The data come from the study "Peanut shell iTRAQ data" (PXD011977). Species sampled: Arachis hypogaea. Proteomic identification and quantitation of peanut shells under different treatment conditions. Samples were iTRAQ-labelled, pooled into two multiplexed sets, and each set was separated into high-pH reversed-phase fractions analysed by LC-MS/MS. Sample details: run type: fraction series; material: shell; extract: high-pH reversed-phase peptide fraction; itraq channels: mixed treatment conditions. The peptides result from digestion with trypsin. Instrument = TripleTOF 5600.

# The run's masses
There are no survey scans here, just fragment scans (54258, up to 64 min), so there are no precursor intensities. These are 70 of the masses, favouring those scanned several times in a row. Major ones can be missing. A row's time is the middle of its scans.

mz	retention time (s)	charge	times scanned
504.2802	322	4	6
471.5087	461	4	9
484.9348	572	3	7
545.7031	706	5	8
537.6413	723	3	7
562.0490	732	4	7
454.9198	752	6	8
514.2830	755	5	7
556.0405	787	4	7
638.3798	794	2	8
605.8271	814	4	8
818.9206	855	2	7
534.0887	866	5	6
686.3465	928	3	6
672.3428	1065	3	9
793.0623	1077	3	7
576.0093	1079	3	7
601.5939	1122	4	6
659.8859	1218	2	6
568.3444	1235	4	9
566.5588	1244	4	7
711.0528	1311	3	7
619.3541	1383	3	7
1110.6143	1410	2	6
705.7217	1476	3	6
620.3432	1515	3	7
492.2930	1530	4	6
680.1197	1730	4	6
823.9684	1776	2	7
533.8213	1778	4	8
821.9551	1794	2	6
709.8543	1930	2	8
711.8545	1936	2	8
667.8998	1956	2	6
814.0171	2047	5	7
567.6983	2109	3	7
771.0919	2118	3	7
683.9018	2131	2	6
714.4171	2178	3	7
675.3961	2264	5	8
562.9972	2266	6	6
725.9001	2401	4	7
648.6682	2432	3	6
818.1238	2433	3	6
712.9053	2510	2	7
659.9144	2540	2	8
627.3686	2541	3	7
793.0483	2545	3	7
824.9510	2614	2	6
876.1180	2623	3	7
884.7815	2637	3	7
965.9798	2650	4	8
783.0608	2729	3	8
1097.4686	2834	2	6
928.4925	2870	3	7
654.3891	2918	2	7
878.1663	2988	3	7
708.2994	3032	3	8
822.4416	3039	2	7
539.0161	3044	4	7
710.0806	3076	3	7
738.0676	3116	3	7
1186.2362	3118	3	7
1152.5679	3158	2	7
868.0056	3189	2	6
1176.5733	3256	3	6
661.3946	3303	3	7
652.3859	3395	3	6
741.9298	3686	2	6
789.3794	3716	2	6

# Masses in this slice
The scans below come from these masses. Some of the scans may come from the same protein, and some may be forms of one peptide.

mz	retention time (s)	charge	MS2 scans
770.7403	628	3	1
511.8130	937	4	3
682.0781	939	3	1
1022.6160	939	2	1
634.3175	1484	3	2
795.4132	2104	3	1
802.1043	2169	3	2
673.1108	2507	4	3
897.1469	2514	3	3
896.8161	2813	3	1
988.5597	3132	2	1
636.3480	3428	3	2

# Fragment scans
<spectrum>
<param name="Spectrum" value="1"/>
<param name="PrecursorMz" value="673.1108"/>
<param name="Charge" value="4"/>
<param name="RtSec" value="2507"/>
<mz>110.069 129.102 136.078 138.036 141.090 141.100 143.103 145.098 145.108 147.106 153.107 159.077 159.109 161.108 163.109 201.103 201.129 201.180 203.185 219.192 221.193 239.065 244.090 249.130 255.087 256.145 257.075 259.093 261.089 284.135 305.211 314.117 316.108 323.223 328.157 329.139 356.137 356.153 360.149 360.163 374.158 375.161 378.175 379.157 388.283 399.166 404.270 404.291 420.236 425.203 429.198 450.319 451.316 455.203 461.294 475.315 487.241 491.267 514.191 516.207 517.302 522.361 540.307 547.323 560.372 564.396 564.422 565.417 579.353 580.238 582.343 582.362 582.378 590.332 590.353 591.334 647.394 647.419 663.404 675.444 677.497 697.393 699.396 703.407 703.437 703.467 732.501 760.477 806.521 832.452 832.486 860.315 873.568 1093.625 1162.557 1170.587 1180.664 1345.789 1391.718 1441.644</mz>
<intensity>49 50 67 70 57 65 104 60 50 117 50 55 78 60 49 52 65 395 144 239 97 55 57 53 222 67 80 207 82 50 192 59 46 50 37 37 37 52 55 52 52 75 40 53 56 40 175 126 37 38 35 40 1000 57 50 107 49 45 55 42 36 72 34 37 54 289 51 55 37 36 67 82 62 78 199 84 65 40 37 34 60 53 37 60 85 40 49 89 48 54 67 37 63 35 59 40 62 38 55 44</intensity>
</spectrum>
Peak identities:
  451.316 y1
  564.396 y2
  677.497 y3
  806.521 y4
  1093.625 y7
  547.323 y7++
  1180.664 y8
  475.315 b2
  590.353 b3
  703.437 b4
  832.486 b5
  244.090 GGE internal
  429.198 AN(deam)IE internal
  305.211 cleaved tag
Peptide: (itraq8)-VAN(deam)IESGGEFTVSSAEEIIK(itraq8)
Probability correct: 95%

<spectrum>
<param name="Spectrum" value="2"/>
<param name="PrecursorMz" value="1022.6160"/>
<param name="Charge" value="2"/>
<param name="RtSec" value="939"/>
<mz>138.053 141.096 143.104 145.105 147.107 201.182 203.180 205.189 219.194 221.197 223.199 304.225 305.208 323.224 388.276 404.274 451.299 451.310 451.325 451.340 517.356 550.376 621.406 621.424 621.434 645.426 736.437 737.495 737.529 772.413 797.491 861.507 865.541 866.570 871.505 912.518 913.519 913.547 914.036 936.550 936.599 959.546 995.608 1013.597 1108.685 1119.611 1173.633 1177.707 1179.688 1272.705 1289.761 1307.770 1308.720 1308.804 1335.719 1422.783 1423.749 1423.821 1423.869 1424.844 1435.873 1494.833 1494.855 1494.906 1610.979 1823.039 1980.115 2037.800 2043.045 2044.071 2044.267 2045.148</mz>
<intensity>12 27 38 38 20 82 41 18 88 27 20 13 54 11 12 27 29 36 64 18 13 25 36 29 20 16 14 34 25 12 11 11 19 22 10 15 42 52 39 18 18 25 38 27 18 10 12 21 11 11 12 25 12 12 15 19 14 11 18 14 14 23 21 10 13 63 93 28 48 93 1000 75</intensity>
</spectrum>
Peak identities:
  451.325 y1
  550.376 y2
  621.424 y3
  736.437 y4
  936.550 y6
  866.570 b2
  995.608 b3
  1108.685 b4
  1308.804 b6
  1423.821 b7
  1494.855 b8
  1177.707 b5-H2O
Peptide: (itraq8)-K(itraq8)EELSLDAVK(itraq8)
Probability correct: 90%

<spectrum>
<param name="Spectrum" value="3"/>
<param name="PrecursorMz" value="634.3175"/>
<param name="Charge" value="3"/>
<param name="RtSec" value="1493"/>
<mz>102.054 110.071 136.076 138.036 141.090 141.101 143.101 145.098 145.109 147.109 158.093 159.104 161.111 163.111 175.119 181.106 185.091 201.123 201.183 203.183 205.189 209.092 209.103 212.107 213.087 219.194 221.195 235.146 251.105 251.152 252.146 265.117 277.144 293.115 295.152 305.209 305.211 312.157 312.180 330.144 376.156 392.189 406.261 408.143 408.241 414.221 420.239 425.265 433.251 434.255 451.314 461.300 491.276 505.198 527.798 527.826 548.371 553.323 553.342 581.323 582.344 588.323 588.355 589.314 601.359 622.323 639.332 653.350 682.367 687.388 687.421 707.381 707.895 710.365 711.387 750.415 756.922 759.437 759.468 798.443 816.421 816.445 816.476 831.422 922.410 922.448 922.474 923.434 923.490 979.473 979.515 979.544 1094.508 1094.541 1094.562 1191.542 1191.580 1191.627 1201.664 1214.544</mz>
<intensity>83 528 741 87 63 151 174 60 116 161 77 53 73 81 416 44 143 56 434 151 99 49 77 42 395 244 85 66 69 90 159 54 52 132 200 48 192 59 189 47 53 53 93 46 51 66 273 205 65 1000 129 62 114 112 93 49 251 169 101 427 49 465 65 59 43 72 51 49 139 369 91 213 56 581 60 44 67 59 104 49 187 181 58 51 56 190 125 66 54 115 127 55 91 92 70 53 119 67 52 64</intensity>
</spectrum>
Peak identities:
  175.119 y1
  312.180 y2
  425.265 y3
  588.323 y4
  687.388 y5
  816.445 y6
  979.515 y7
  1094.541 y8
  1191.580 y9
  434.255 b1
  581.323 b2
  710.365 b3
  922.448 b5
  1214.544 b7
  158.093 y1-NH3
  295.152 y2-NH3
  408.241 y3-NH3
  406.261 a1
  553.323 a2
  682.367 a3
  185.091 PD-CO internal
  213.087 PD internal
  251.152 LH internal
  265.117 YE-CO internal
  293.115 YE internal
  408.143 DYE internal
  102.054 imm. E
  110.071 imm. H
  136.076 imm. Y
  305.211 cleaved tag
Peptide: (itraq8)-EFEPDYEVYLHR
Probability correct: 99%

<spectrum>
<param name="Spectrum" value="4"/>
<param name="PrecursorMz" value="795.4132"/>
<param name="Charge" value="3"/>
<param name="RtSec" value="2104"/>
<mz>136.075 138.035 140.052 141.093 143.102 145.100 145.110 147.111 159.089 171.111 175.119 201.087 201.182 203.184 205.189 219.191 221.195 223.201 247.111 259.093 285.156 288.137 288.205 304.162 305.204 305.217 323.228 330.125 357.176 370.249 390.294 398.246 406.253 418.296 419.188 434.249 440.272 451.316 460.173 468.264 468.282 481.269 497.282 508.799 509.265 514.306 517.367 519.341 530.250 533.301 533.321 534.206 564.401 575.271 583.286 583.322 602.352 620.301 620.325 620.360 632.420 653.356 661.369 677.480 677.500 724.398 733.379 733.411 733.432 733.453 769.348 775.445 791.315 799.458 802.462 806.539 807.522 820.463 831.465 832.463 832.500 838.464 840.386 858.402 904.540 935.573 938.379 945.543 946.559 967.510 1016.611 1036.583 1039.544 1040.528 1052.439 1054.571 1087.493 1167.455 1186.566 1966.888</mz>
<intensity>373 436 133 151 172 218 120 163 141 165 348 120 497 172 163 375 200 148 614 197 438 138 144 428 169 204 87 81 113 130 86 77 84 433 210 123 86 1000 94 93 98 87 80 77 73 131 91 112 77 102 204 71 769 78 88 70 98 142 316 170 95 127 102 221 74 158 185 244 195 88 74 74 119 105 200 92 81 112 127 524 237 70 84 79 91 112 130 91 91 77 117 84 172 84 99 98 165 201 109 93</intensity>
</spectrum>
Against scan 1, the neutral mass is about 305.20 Da lighter. Shared peaks include that scan's y1, y2 and y4. Moved by the same mass: scan 1's b3 to 285.156, b4 to 398.246.
Peak identities:
  451.316 y1
  564.401 y2
  677.480 y3
  806.539 y4
  935.573 y5
  468.282 y5++
  171.111 b2
  285.156 b3
  398.246 b4
  509.265 b5-H2O
  840.386 b9-NH3
  1087.493 b11-H2O
  1186.566 b12-H2O
Peptide: VANIESGGEFTVSSAEEIIK(itraq8)
Probability correct: 90%

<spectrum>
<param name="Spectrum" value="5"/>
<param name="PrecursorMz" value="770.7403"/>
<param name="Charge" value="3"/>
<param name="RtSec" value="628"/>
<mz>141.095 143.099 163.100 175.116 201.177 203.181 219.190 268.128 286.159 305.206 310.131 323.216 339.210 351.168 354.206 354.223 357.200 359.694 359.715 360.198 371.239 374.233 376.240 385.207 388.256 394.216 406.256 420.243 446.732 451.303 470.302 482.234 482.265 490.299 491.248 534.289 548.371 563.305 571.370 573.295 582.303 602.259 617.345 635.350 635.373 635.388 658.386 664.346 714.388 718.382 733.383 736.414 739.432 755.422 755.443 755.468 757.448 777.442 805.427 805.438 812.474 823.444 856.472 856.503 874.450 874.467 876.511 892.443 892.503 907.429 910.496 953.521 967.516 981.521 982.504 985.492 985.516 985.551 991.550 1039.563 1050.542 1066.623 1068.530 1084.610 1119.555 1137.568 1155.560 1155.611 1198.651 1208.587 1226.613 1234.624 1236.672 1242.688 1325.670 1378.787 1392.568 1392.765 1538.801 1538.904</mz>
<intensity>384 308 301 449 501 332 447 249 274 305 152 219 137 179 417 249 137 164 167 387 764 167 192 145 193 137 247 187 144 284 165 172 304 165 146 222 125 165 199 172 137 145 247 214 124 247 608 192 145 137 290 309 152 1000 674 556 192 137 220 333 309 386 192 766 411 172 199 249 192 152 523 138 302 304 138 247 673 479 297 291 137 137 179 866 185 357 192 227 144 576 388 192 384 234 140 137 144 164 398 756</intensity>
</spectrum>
Peak identities:
  175.116 y1
  371.239 y3
  470.302 y4
  658.386 y6
  755.443 y7
  856.503 y8
  985.516 y9
  1084.610 y10
  1242.688 y12
  406.256 b1
  635.373 b3
  736.414 b4
  823.444 b5
  910.496 b6
  981.521 b7
  1068.530 b8
  1155.560 b9
  1226.613 b10
  1325.670 b11
  967.516 y9-H2O
  534.289 y10-NH3++
  617.345 b3-H2O
  805.438 b5-H2O
  1050.542 b8-H2O
  1137.568 b9-H2O
  1208.587 b10-H2O
  953.521 a7
  1155.611 precursor++
  385.207 PSTV internal
Peptide: (itraq8)-TQTTSSASSAVETPSTVPVR
Probability correct: 99%

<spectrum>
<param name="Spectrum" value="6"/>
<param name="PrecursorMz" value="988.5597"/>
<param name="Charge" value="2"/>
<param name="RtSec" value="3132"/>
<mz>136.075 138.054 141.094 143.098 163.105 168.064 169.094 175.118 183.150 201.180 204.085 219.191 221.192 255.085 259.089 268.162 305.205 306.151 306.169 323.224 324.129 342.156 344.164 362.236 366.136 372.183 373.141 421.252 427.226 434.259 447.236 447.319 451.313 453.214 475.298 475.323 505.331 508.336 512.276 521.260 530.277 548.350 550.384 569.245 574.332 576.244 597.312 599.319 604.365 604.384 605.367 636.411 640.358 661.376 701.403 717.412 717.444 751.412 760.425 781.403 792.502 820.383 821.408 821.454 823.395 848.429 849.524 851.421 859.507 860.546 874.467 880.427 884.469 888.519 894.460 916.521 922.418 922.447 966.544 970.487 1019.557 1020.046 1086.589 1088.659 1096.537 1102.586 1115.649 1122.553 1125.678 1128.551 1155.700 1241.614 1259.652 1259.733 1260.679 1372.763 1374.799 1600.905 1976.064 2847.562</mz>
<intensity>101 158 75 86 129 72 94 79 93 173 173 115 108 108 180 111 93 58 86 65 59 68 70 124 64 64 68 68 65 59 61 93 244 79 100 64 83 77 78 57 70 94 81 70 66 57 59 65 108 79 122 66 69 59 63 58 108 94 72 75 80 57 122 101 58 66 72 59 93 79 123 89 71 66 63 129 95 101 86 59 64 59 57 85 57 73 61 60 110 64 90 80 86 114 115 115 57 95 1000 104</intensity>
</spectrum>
Peak identities:
  175.118 y1
  447.236 y4
  1259.652 y12
  1372.763 y13
  751.412 y14++
  362.236 b1
  475.323 b2
  604.365 b3
  717.444 b4
  1155.700 b8
  599.319 y6-H2O
  447.319 a2
Peptide: (itraq8)-GIELPILDGFAVSNAR
Probability correct: 90%

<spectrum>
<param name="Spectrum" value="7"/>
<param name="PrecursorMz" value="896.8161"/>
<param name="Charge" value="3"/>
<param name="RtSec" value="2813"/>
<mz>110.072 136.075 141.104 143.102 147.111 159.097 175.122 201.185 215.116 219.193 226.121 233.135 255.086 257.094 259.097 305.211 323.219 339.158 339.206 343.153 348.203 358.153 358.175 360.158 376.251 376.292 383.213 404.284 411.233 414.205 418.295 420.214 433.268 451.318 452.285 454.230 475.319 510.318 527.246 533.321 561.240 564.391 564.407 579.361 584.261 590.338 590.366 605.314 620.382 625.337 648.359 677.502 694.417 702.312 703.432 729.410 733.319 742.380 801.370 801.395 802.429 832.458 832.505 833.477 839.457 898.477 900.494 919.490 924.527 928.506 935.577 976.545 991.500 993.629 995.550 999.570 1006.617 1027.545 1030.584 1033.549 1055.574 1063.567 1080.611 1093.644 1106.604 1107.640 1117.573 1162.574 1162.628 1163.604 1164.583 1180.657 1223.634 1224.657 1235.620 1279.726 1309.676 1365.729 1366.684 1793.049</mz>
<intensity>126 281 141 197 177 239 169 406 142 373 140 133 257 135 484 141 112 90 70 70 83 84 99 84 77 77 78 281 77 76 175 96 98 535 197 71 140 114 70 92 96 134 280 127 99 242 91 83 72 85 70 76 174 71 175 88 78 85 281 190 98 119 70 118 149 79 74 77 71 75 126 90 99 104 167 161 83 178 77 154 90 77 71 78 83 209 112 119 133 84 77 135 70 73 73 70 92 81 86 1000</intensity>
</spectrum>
Against scan 4, this peptide measures about 304.21 Da heavier. The peaks in common include scan 4's y1, y2 and y5. Moved by the same mass: that scan's b2 to 475.319.
Peak identities:
  451.318 y1
  564.407 y2
  935.577 y5
  1006.617 y6
  1093.644 y7
  1180.657 y8
  1279.726 y9
  404.284 b1
  475.319 b2
  900.494 b6-H2O
  376.292 a1
Peptide: (itraq8)-VANIESGGEFTVSSAEEIIK(itraq8)
Probability correct: 90%

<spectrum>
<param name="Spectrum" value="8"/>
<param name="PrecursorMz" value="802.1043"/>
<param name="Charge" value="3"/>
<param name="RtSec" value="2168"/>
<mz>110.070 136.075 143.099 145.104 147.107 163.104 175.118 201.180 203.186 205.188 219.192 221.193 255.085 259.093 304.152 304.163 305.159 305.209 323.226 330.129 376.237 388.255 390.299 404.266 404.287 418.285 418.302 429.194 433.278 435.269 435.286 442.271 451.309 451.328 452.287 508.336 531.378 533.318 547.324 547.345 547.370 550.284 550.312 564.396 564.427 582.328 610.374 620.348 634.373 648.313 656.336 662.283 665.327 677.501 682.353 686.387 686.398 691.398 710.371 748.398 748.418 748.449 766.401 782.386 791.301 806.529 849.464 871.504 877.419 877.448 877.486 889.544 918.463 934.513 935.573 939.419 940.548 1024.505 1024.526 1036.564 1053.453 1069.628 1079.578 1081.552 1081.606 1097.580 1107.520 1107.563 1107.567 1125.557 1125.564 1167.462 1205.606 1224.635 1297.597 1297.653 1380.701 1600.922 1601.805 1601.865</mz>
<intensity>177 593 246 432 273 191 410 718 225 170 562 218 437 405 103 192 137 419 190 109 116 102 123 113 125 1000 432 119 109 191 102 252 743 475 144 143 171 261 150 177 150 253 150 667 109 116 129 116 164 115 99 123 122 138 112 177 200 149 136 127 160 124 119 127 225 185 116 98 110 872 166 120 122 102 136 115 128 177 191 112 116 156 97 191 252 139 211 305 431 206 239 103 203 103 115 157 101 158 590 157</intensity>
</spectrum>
Relative to scan 4, the neutral mass is about 20.07 Da heavier. The peaks in common include that scan's y2, y4 and y5.
Peak identities:
  564.396 y2
  806.529 y4
  935.573 y5
  547.324 y7++
  418.302 b1
  547.345 b2
  634.373 b3
  691.398 b4
  748.418 b5
  877.448 b6
  1024.526 b7
  1125.564 b8
  1224.635 b9
  547.370 y2-NH3
  582.328 y8-NH3++
  1107.563 b8-H2O
  1380.701 b11-H2O
  390.299 a1
  849.464 a6
  1097.580 a8
Peptide: (itraq8)-IESGGEFTVSSAEEIIK(itraq8)
Probability correct: 99%

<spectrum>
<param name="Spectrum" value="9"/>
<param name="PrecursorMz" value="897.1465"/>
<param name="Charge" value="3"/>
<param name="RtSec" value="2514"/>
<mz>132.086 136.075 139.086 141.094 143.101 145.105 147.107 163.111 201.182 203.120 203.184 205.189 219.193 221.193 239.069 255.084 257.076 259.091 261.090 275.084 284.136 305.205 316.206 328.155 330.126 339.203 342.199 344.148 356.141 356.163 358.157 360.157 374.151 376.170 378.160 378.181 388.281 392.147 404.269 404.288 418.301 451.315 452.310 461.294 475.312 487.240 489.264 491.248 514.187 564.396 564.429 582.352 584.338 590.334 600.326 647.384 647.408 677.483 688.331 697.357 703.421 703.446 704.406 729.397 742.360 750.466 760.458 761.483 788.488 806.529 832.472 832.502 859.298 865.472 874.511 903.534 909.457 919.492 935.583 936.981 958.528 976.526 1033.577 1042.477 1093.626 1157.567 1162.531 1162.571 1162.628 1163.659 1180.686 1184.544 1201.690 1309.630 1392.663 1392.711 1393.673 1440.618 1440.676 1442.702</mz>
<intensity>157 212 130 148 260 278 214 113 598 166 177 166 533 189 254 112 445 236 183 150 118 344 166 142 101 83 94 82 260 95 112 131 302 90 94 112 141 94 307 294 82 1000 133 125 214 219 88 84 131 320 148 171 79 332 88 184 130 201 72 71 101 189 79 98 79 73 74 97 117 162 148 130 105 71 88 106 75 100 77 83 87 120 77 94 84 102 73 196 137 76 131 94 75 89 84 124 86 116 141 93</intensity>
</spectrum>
The same neutral mass as scan 1, in a different charge state and at about the same time. The peaks in common include scan 1's b4, b5, y1, y2, y3, y4, y7 and y8.
Peak identities:
  451.315 y1
  564.396 y2
  677.483 y3
  806.529 y4
  935.583 y5
  1093.626 y7
  1180.686 y8
  404.288 b1
  475.312 b2
  590.334 b3
  703.421 b4
  832.472 b5
  919.492 b6
  976.526 b7
  1162.571 b9
  1309.630 b10
  1163.659 y8-NH3
  958.528 b7-H2O
  1392.711 b11-H2O
  1393.673 b11-NH3
  330.126 AEE internal
  358.157 N(deam)IE internal
Peptide: (itraq8)-VAN(deam)IESGGEFTVSSAEEIIK(itraq8)
Probability correct: 99%

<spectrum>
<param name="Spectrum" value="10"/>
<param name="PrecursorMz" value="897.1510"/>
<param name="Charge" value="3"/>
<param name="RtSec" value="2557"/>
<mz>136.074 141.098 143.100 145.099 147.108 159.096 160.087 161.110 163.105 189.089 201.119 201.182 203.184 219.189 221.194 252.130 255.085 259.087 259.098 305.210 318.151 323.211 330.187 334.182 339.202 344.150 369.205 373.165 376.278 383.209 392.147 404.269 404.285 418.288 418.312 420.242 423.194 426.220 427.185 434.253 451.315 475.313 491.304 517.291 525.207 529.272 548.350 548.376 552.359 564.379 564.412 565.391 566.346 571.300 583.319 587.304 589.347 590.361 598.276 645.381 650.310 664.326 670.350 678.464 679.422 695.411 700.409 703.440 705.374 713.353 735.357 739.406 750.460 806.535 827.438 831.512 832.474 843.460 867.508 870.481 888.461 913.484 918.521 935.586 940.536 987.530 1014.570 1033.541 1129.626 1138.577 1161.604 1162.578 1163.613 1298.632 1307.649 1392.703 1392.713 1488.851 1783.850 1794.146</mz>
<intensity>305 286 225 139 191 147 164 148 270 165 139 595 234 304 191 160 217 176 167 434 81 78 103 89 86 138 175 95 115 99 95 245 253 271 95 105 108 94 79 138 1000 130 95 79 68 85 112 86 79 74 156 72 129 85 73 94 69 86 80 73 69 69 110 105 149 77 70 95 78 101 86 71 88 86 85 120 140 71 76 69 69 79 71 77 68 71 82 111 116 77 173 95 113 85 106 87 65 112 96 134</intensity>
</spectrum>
The same precursor as scan 9. Shared peaks include that scan's b1, b2, b5, b9, y1, y4 and y5.
Peak identities:
  451.315 y1
  564.412 y2
  806.535 y4
  935.586 y5
  404.285 b1
  475.313 b2
  703.440 b4
  832.474 b5
  1033.541 b8
  1162.578 b9
  1392.703 b11-H2O
Peptide: (itraq8)-VAN(deam)IESGGEFTVSSAEEIIK(itraq8)
Probability correct: 95%

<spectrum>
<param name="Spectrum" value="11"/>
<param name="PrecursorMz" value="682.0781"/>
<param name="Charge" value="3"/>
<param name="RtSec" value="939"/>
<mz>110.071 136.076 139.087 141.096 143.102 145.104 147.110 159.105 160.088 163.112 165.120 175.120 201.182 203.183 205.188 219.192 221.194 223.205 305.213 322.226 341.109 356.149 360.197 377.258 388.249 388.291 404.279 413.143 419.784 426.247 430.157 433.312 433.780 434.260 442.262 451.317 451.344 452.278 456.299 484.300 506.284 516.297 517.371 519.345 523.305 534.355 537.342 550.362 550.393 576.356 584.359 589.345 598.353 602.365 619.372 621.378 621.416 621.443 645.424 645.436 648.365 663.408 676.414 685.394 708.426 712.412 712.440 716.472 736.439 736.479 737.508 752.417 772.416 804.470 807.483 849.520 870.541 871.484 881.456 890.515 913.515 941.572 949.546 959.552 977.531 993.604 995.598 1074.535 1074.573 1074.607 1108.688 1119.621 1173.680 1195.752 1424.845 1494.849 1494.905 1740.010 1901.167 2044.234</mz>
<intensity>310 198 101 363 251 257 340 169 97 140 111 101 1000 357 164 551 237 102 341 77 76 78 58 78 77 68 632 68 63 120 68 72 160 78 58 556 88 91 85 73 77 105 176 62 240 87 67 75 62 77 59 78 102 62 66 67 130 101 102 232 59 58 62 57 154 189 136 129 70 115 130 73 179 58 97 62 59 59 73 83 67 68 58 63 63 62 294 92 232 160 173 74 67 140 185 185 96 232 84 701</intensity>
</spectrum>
Same neutral mass as scan 2, at another charge and at about the same time. The peaks in common include that scan's b3, b4, b8, y1, y3 and y4.
Peak identities:
  451.317 y1
  550.393 y2
  621.416 y3
  736.439 y4
  849.520 y5
  737.508 b1
  433.780 b2++
  995.598 b3
  1108.688 b4
  598.353 b5++
  712.412 b7++
  1494.849 b8
  589.345 b5-H2O++
  676.414 precursor-NH3+++
  2044.234 precursor
  305.213 cleaved tag
Peptide: (itraq8)-K(itraq8)EELSLDAVK(itraq8)
Probability correct: 90%

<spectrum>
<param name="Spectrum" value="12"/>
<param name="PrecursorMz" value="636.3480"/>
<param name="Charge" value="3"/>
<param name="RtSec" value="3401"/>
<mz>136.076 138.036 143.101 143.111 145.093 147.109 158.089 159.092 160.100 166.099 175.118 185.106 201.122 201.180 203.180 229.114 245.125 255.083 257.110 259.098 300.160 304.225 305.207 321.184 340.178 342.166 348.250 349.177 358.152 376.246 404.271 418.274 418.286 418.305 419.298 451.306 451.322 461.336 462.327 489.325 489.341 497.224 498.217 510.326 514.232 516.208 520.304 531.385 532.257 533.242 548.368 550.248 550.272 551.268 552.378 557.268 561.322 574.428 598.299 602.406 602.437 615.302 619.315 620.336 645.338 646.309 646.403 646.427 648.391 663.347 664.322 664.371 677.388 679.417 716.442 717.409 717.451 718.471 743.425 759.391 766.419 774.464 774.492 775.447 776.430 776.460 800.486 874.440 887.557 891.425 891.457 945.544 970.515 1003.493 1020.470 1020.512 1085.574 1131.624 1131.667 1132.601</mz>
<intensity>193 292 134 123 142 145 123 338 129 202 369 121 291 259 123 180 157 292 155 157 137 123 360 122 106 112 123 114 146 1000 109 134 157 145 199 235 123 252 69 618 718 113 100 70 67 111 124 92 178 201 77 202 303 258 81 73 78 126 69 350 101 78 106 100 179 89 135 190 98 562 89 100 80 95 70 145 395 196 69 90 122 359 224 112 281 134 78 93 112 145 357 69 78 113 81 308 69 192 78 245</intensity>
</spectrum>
Peak identities:
  175.118 y1
  349.177 y3
  550.248 y5
  663.347 y6
  776.430 y7
  891.457 y8
  1020.512 y9
  376.246 b1
  489.341 b2
  602.406 b3
  717.451 b4
  774.464 b5
  887.557 b6
  1131.624 b8
  245.125 y2-NH3
  532.257 y5-H2O
  645.338 y6-H2O
  646.309 y6-NH3
  759.391 y7-NH3
  874.440 y8-NH3
  348.250 a1
  461.336 a2
  574.428 a3
Peptide: (itraq8)-ALIN(deam)GLEDILNSSSR
Probability correct: 98%

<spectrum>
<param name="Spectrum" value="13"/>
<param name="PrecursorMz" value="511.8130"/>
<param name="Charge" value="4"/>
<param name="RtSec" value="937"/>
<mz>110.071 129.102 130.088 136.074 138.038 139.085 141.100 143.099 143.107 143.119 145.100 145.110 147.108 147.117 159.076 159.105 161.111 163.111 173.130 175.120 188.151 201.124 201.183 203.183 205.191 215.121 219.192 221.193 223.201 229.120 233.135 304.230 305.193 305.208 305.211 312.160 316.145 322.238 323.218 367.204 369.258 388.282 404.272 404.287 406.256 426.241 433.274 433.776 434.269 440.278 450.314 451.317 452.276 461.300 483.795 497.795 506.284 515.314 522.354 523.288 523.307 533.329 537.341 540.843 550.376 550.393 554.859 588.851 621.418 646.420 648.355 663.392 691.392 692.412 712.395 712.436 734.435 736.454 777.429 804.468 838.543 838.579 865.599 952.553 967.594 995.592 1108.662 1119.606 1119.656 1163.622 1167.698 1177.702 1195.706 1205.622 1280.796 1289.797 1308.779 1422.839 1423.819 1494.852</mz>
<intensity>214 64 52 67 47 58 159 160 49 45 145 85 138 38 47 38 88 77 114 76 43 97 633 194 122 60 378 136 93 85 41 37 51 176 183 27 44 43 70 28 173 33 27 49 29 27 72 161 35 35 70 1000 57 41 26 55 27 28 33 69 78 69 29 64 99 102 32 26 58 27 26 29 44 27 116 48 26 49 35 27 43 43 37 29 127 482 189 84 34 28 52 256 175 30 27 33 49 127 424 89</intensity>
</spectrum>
Same neutral mass as scan 2, at another charge and at about the same time. Recurring here: scan 2's b3, b4, b6, b7, b8, y1, y3 and y4.
Peak identities:
  451.317 y1
  550.393 y2
  621.418 y3
  736.454 y4
  369.258 b1++
  433.776 b2++
  995.592 b3
  1108.662 b4
  1195.706 b5
  1308.779 b6
  1423.819 b7
  1494.852 b8
  1177.702 b5-H2O
  838.543 a2
  967.594 a3
  1280.796 a6
  305.211 cleaved tag
Peptide: (itraq8)-K(itraq8)EELSLDAVK(itraq8)
Probability correct: 99%

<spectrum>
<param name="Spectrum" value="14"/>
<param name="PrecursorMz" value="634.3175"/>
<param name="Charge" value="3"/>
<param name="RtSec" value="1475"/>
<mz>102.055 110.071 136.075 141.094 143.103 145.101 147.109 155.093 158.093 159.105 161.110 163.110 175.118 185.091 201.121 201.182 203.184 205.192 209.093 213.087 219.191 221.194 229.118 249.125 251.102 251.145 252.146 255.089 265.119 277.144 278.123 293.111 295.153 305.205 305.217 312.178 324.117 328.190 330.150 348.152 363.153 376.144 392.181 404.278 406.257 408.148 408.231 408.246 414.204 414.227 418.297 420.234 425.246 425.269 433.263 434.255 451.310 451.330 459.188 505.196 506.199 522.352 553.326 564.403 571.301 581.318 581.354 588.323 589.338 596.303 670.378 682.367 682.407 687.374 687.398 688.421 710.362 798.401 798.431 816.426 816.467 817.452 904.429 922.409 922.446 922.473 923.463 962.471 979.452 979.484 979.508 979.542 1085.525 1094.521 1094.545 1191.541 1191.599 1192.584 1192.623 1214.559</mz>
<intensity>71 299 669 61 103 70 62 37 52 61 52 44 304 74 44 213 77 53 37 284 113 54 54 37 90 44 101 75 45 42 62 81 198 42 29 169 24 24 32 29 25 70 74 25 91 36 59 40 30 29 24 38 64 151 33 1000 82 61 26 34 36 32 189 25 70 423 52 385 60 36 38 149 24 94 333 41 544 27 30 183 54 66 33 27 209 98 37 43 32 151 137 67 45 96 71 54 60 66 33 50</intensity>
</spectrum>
The same precursor as scan 3 and at about the same time. The peaks in common include that scan's y1, y2, y3, y4, y5, y7, y8 and y9.
Peak identities:
  175.118 y1
  312.178 y2
  425.269 y3
  588.323 y4
  687.398 y5
  816.426 y6
  979.508 y7
  1094.521 y8
  1191.599 y9
  596.303 y9++
  434.255 b1
  581.318 b2
  710.362 b3
  922.446 b5
  1085.525 b6
  1214.559 b7
  158.093 y1-NH3
  295.153 y2-NH3
  408.231 y3-NH3
  571.301 y4-NH3
  670.378 y5-NH3
  798.431 y6-H2O
  962.471 y7-NH3
  904.429 b5-H2O
  406.257 a1
  553.326 a2
  682.367 a3
  185.091 PD-CO internal
  213.087 PD internal
  229.118 EV internal
  392.181 YEV internal
  505.196 EPDY internal
  102.055 imm. E
  110.071 imm. H
  136.075 imm. Y
Peptide: (itraq8)-EFEPDYEVYLHR
Probability correct: 99%

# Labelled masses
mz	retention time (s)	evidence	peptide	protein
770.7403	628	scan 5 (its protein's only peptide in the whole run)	(itraq8)-TQTTSSASSAVETPSTVPVR	Protein kinase domain-containing protein (A0A445BJA7) (rests on one peptide)
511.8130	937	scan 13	(itraq8)-K(itraq8)EELSLDAVK(itraq8)	RNA helicase (A0A445E6Z9)
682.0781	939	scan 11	(itraq8)-K(itraq8)EELSLDAVK(itraq8)	RNA helicase (A0A445E6Z9)
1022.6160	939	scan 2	(itraq8)-K(itraq8)EELSLDAVK(itraq8)	RNA helicase (A0A445E6Z9)
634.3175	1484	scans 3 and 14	(itraq8)-EFEPDYEVYLHR	RNA helicase (A0A445E6Z9)
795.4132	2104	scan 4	VANIESGGEFTVSSAEEIIK(itraq8)	Glutaredoxin-dependent peroxiredoxin (Q06H32)
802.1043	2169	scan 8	(itraq8)-IESGGEFTVSSAEEIIK(itraq8)	Glutaredoxin-dependent peroxiredoxin (Q06H32)
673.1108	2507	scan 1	(itraq8)-VAN(deam)IESGGEFTVSSAEEIIK(itraq8)	Glutaredoxin-dependent peroxiredoxin (Q06H32)
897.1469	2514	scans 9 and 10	(itraq8)-VAN(deam)IESGGEFTVSSAEEIIK(itraq8)	Glutaredoxin-dependent peroxiredoxin (Q06H32)
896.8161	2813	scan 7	(itraq8)-VANIESGGEFTVSSAEEIIK(itraq8)	Glutaredoxin-dependent peroxiredoxin (Q06H32)
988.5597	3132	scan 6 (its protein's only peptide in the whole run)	(itraq8)-GIELPILDGFAVSNAR	Lipid-binding serum glycoprotein C-terminal domain-containing protein (A0A444YFB4) (rests on one peptide)
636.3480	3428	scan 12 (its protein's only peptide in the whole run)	(itraq8)-ALIN(deam)GLEDILNSSSR	Factor of DNA methylation (A0A444XBT6) (rests on one peptide)

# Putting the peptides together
- Scans 1, 4, 7, 8, 9 and 10: 2 peptides of Glutaredoxin-dependent peroxiredoxin (Ahy_B05g074802, Q06H32). These scans cover residues 141-160 of its 162 residues.
- Scans 2, 3, 11, 13 and 14: 2 peptides of RNA helicase (Ahy_A02g005555, A0A445E6Z9). These scans cover residues 344-353 and 468-479 of its 538 residues.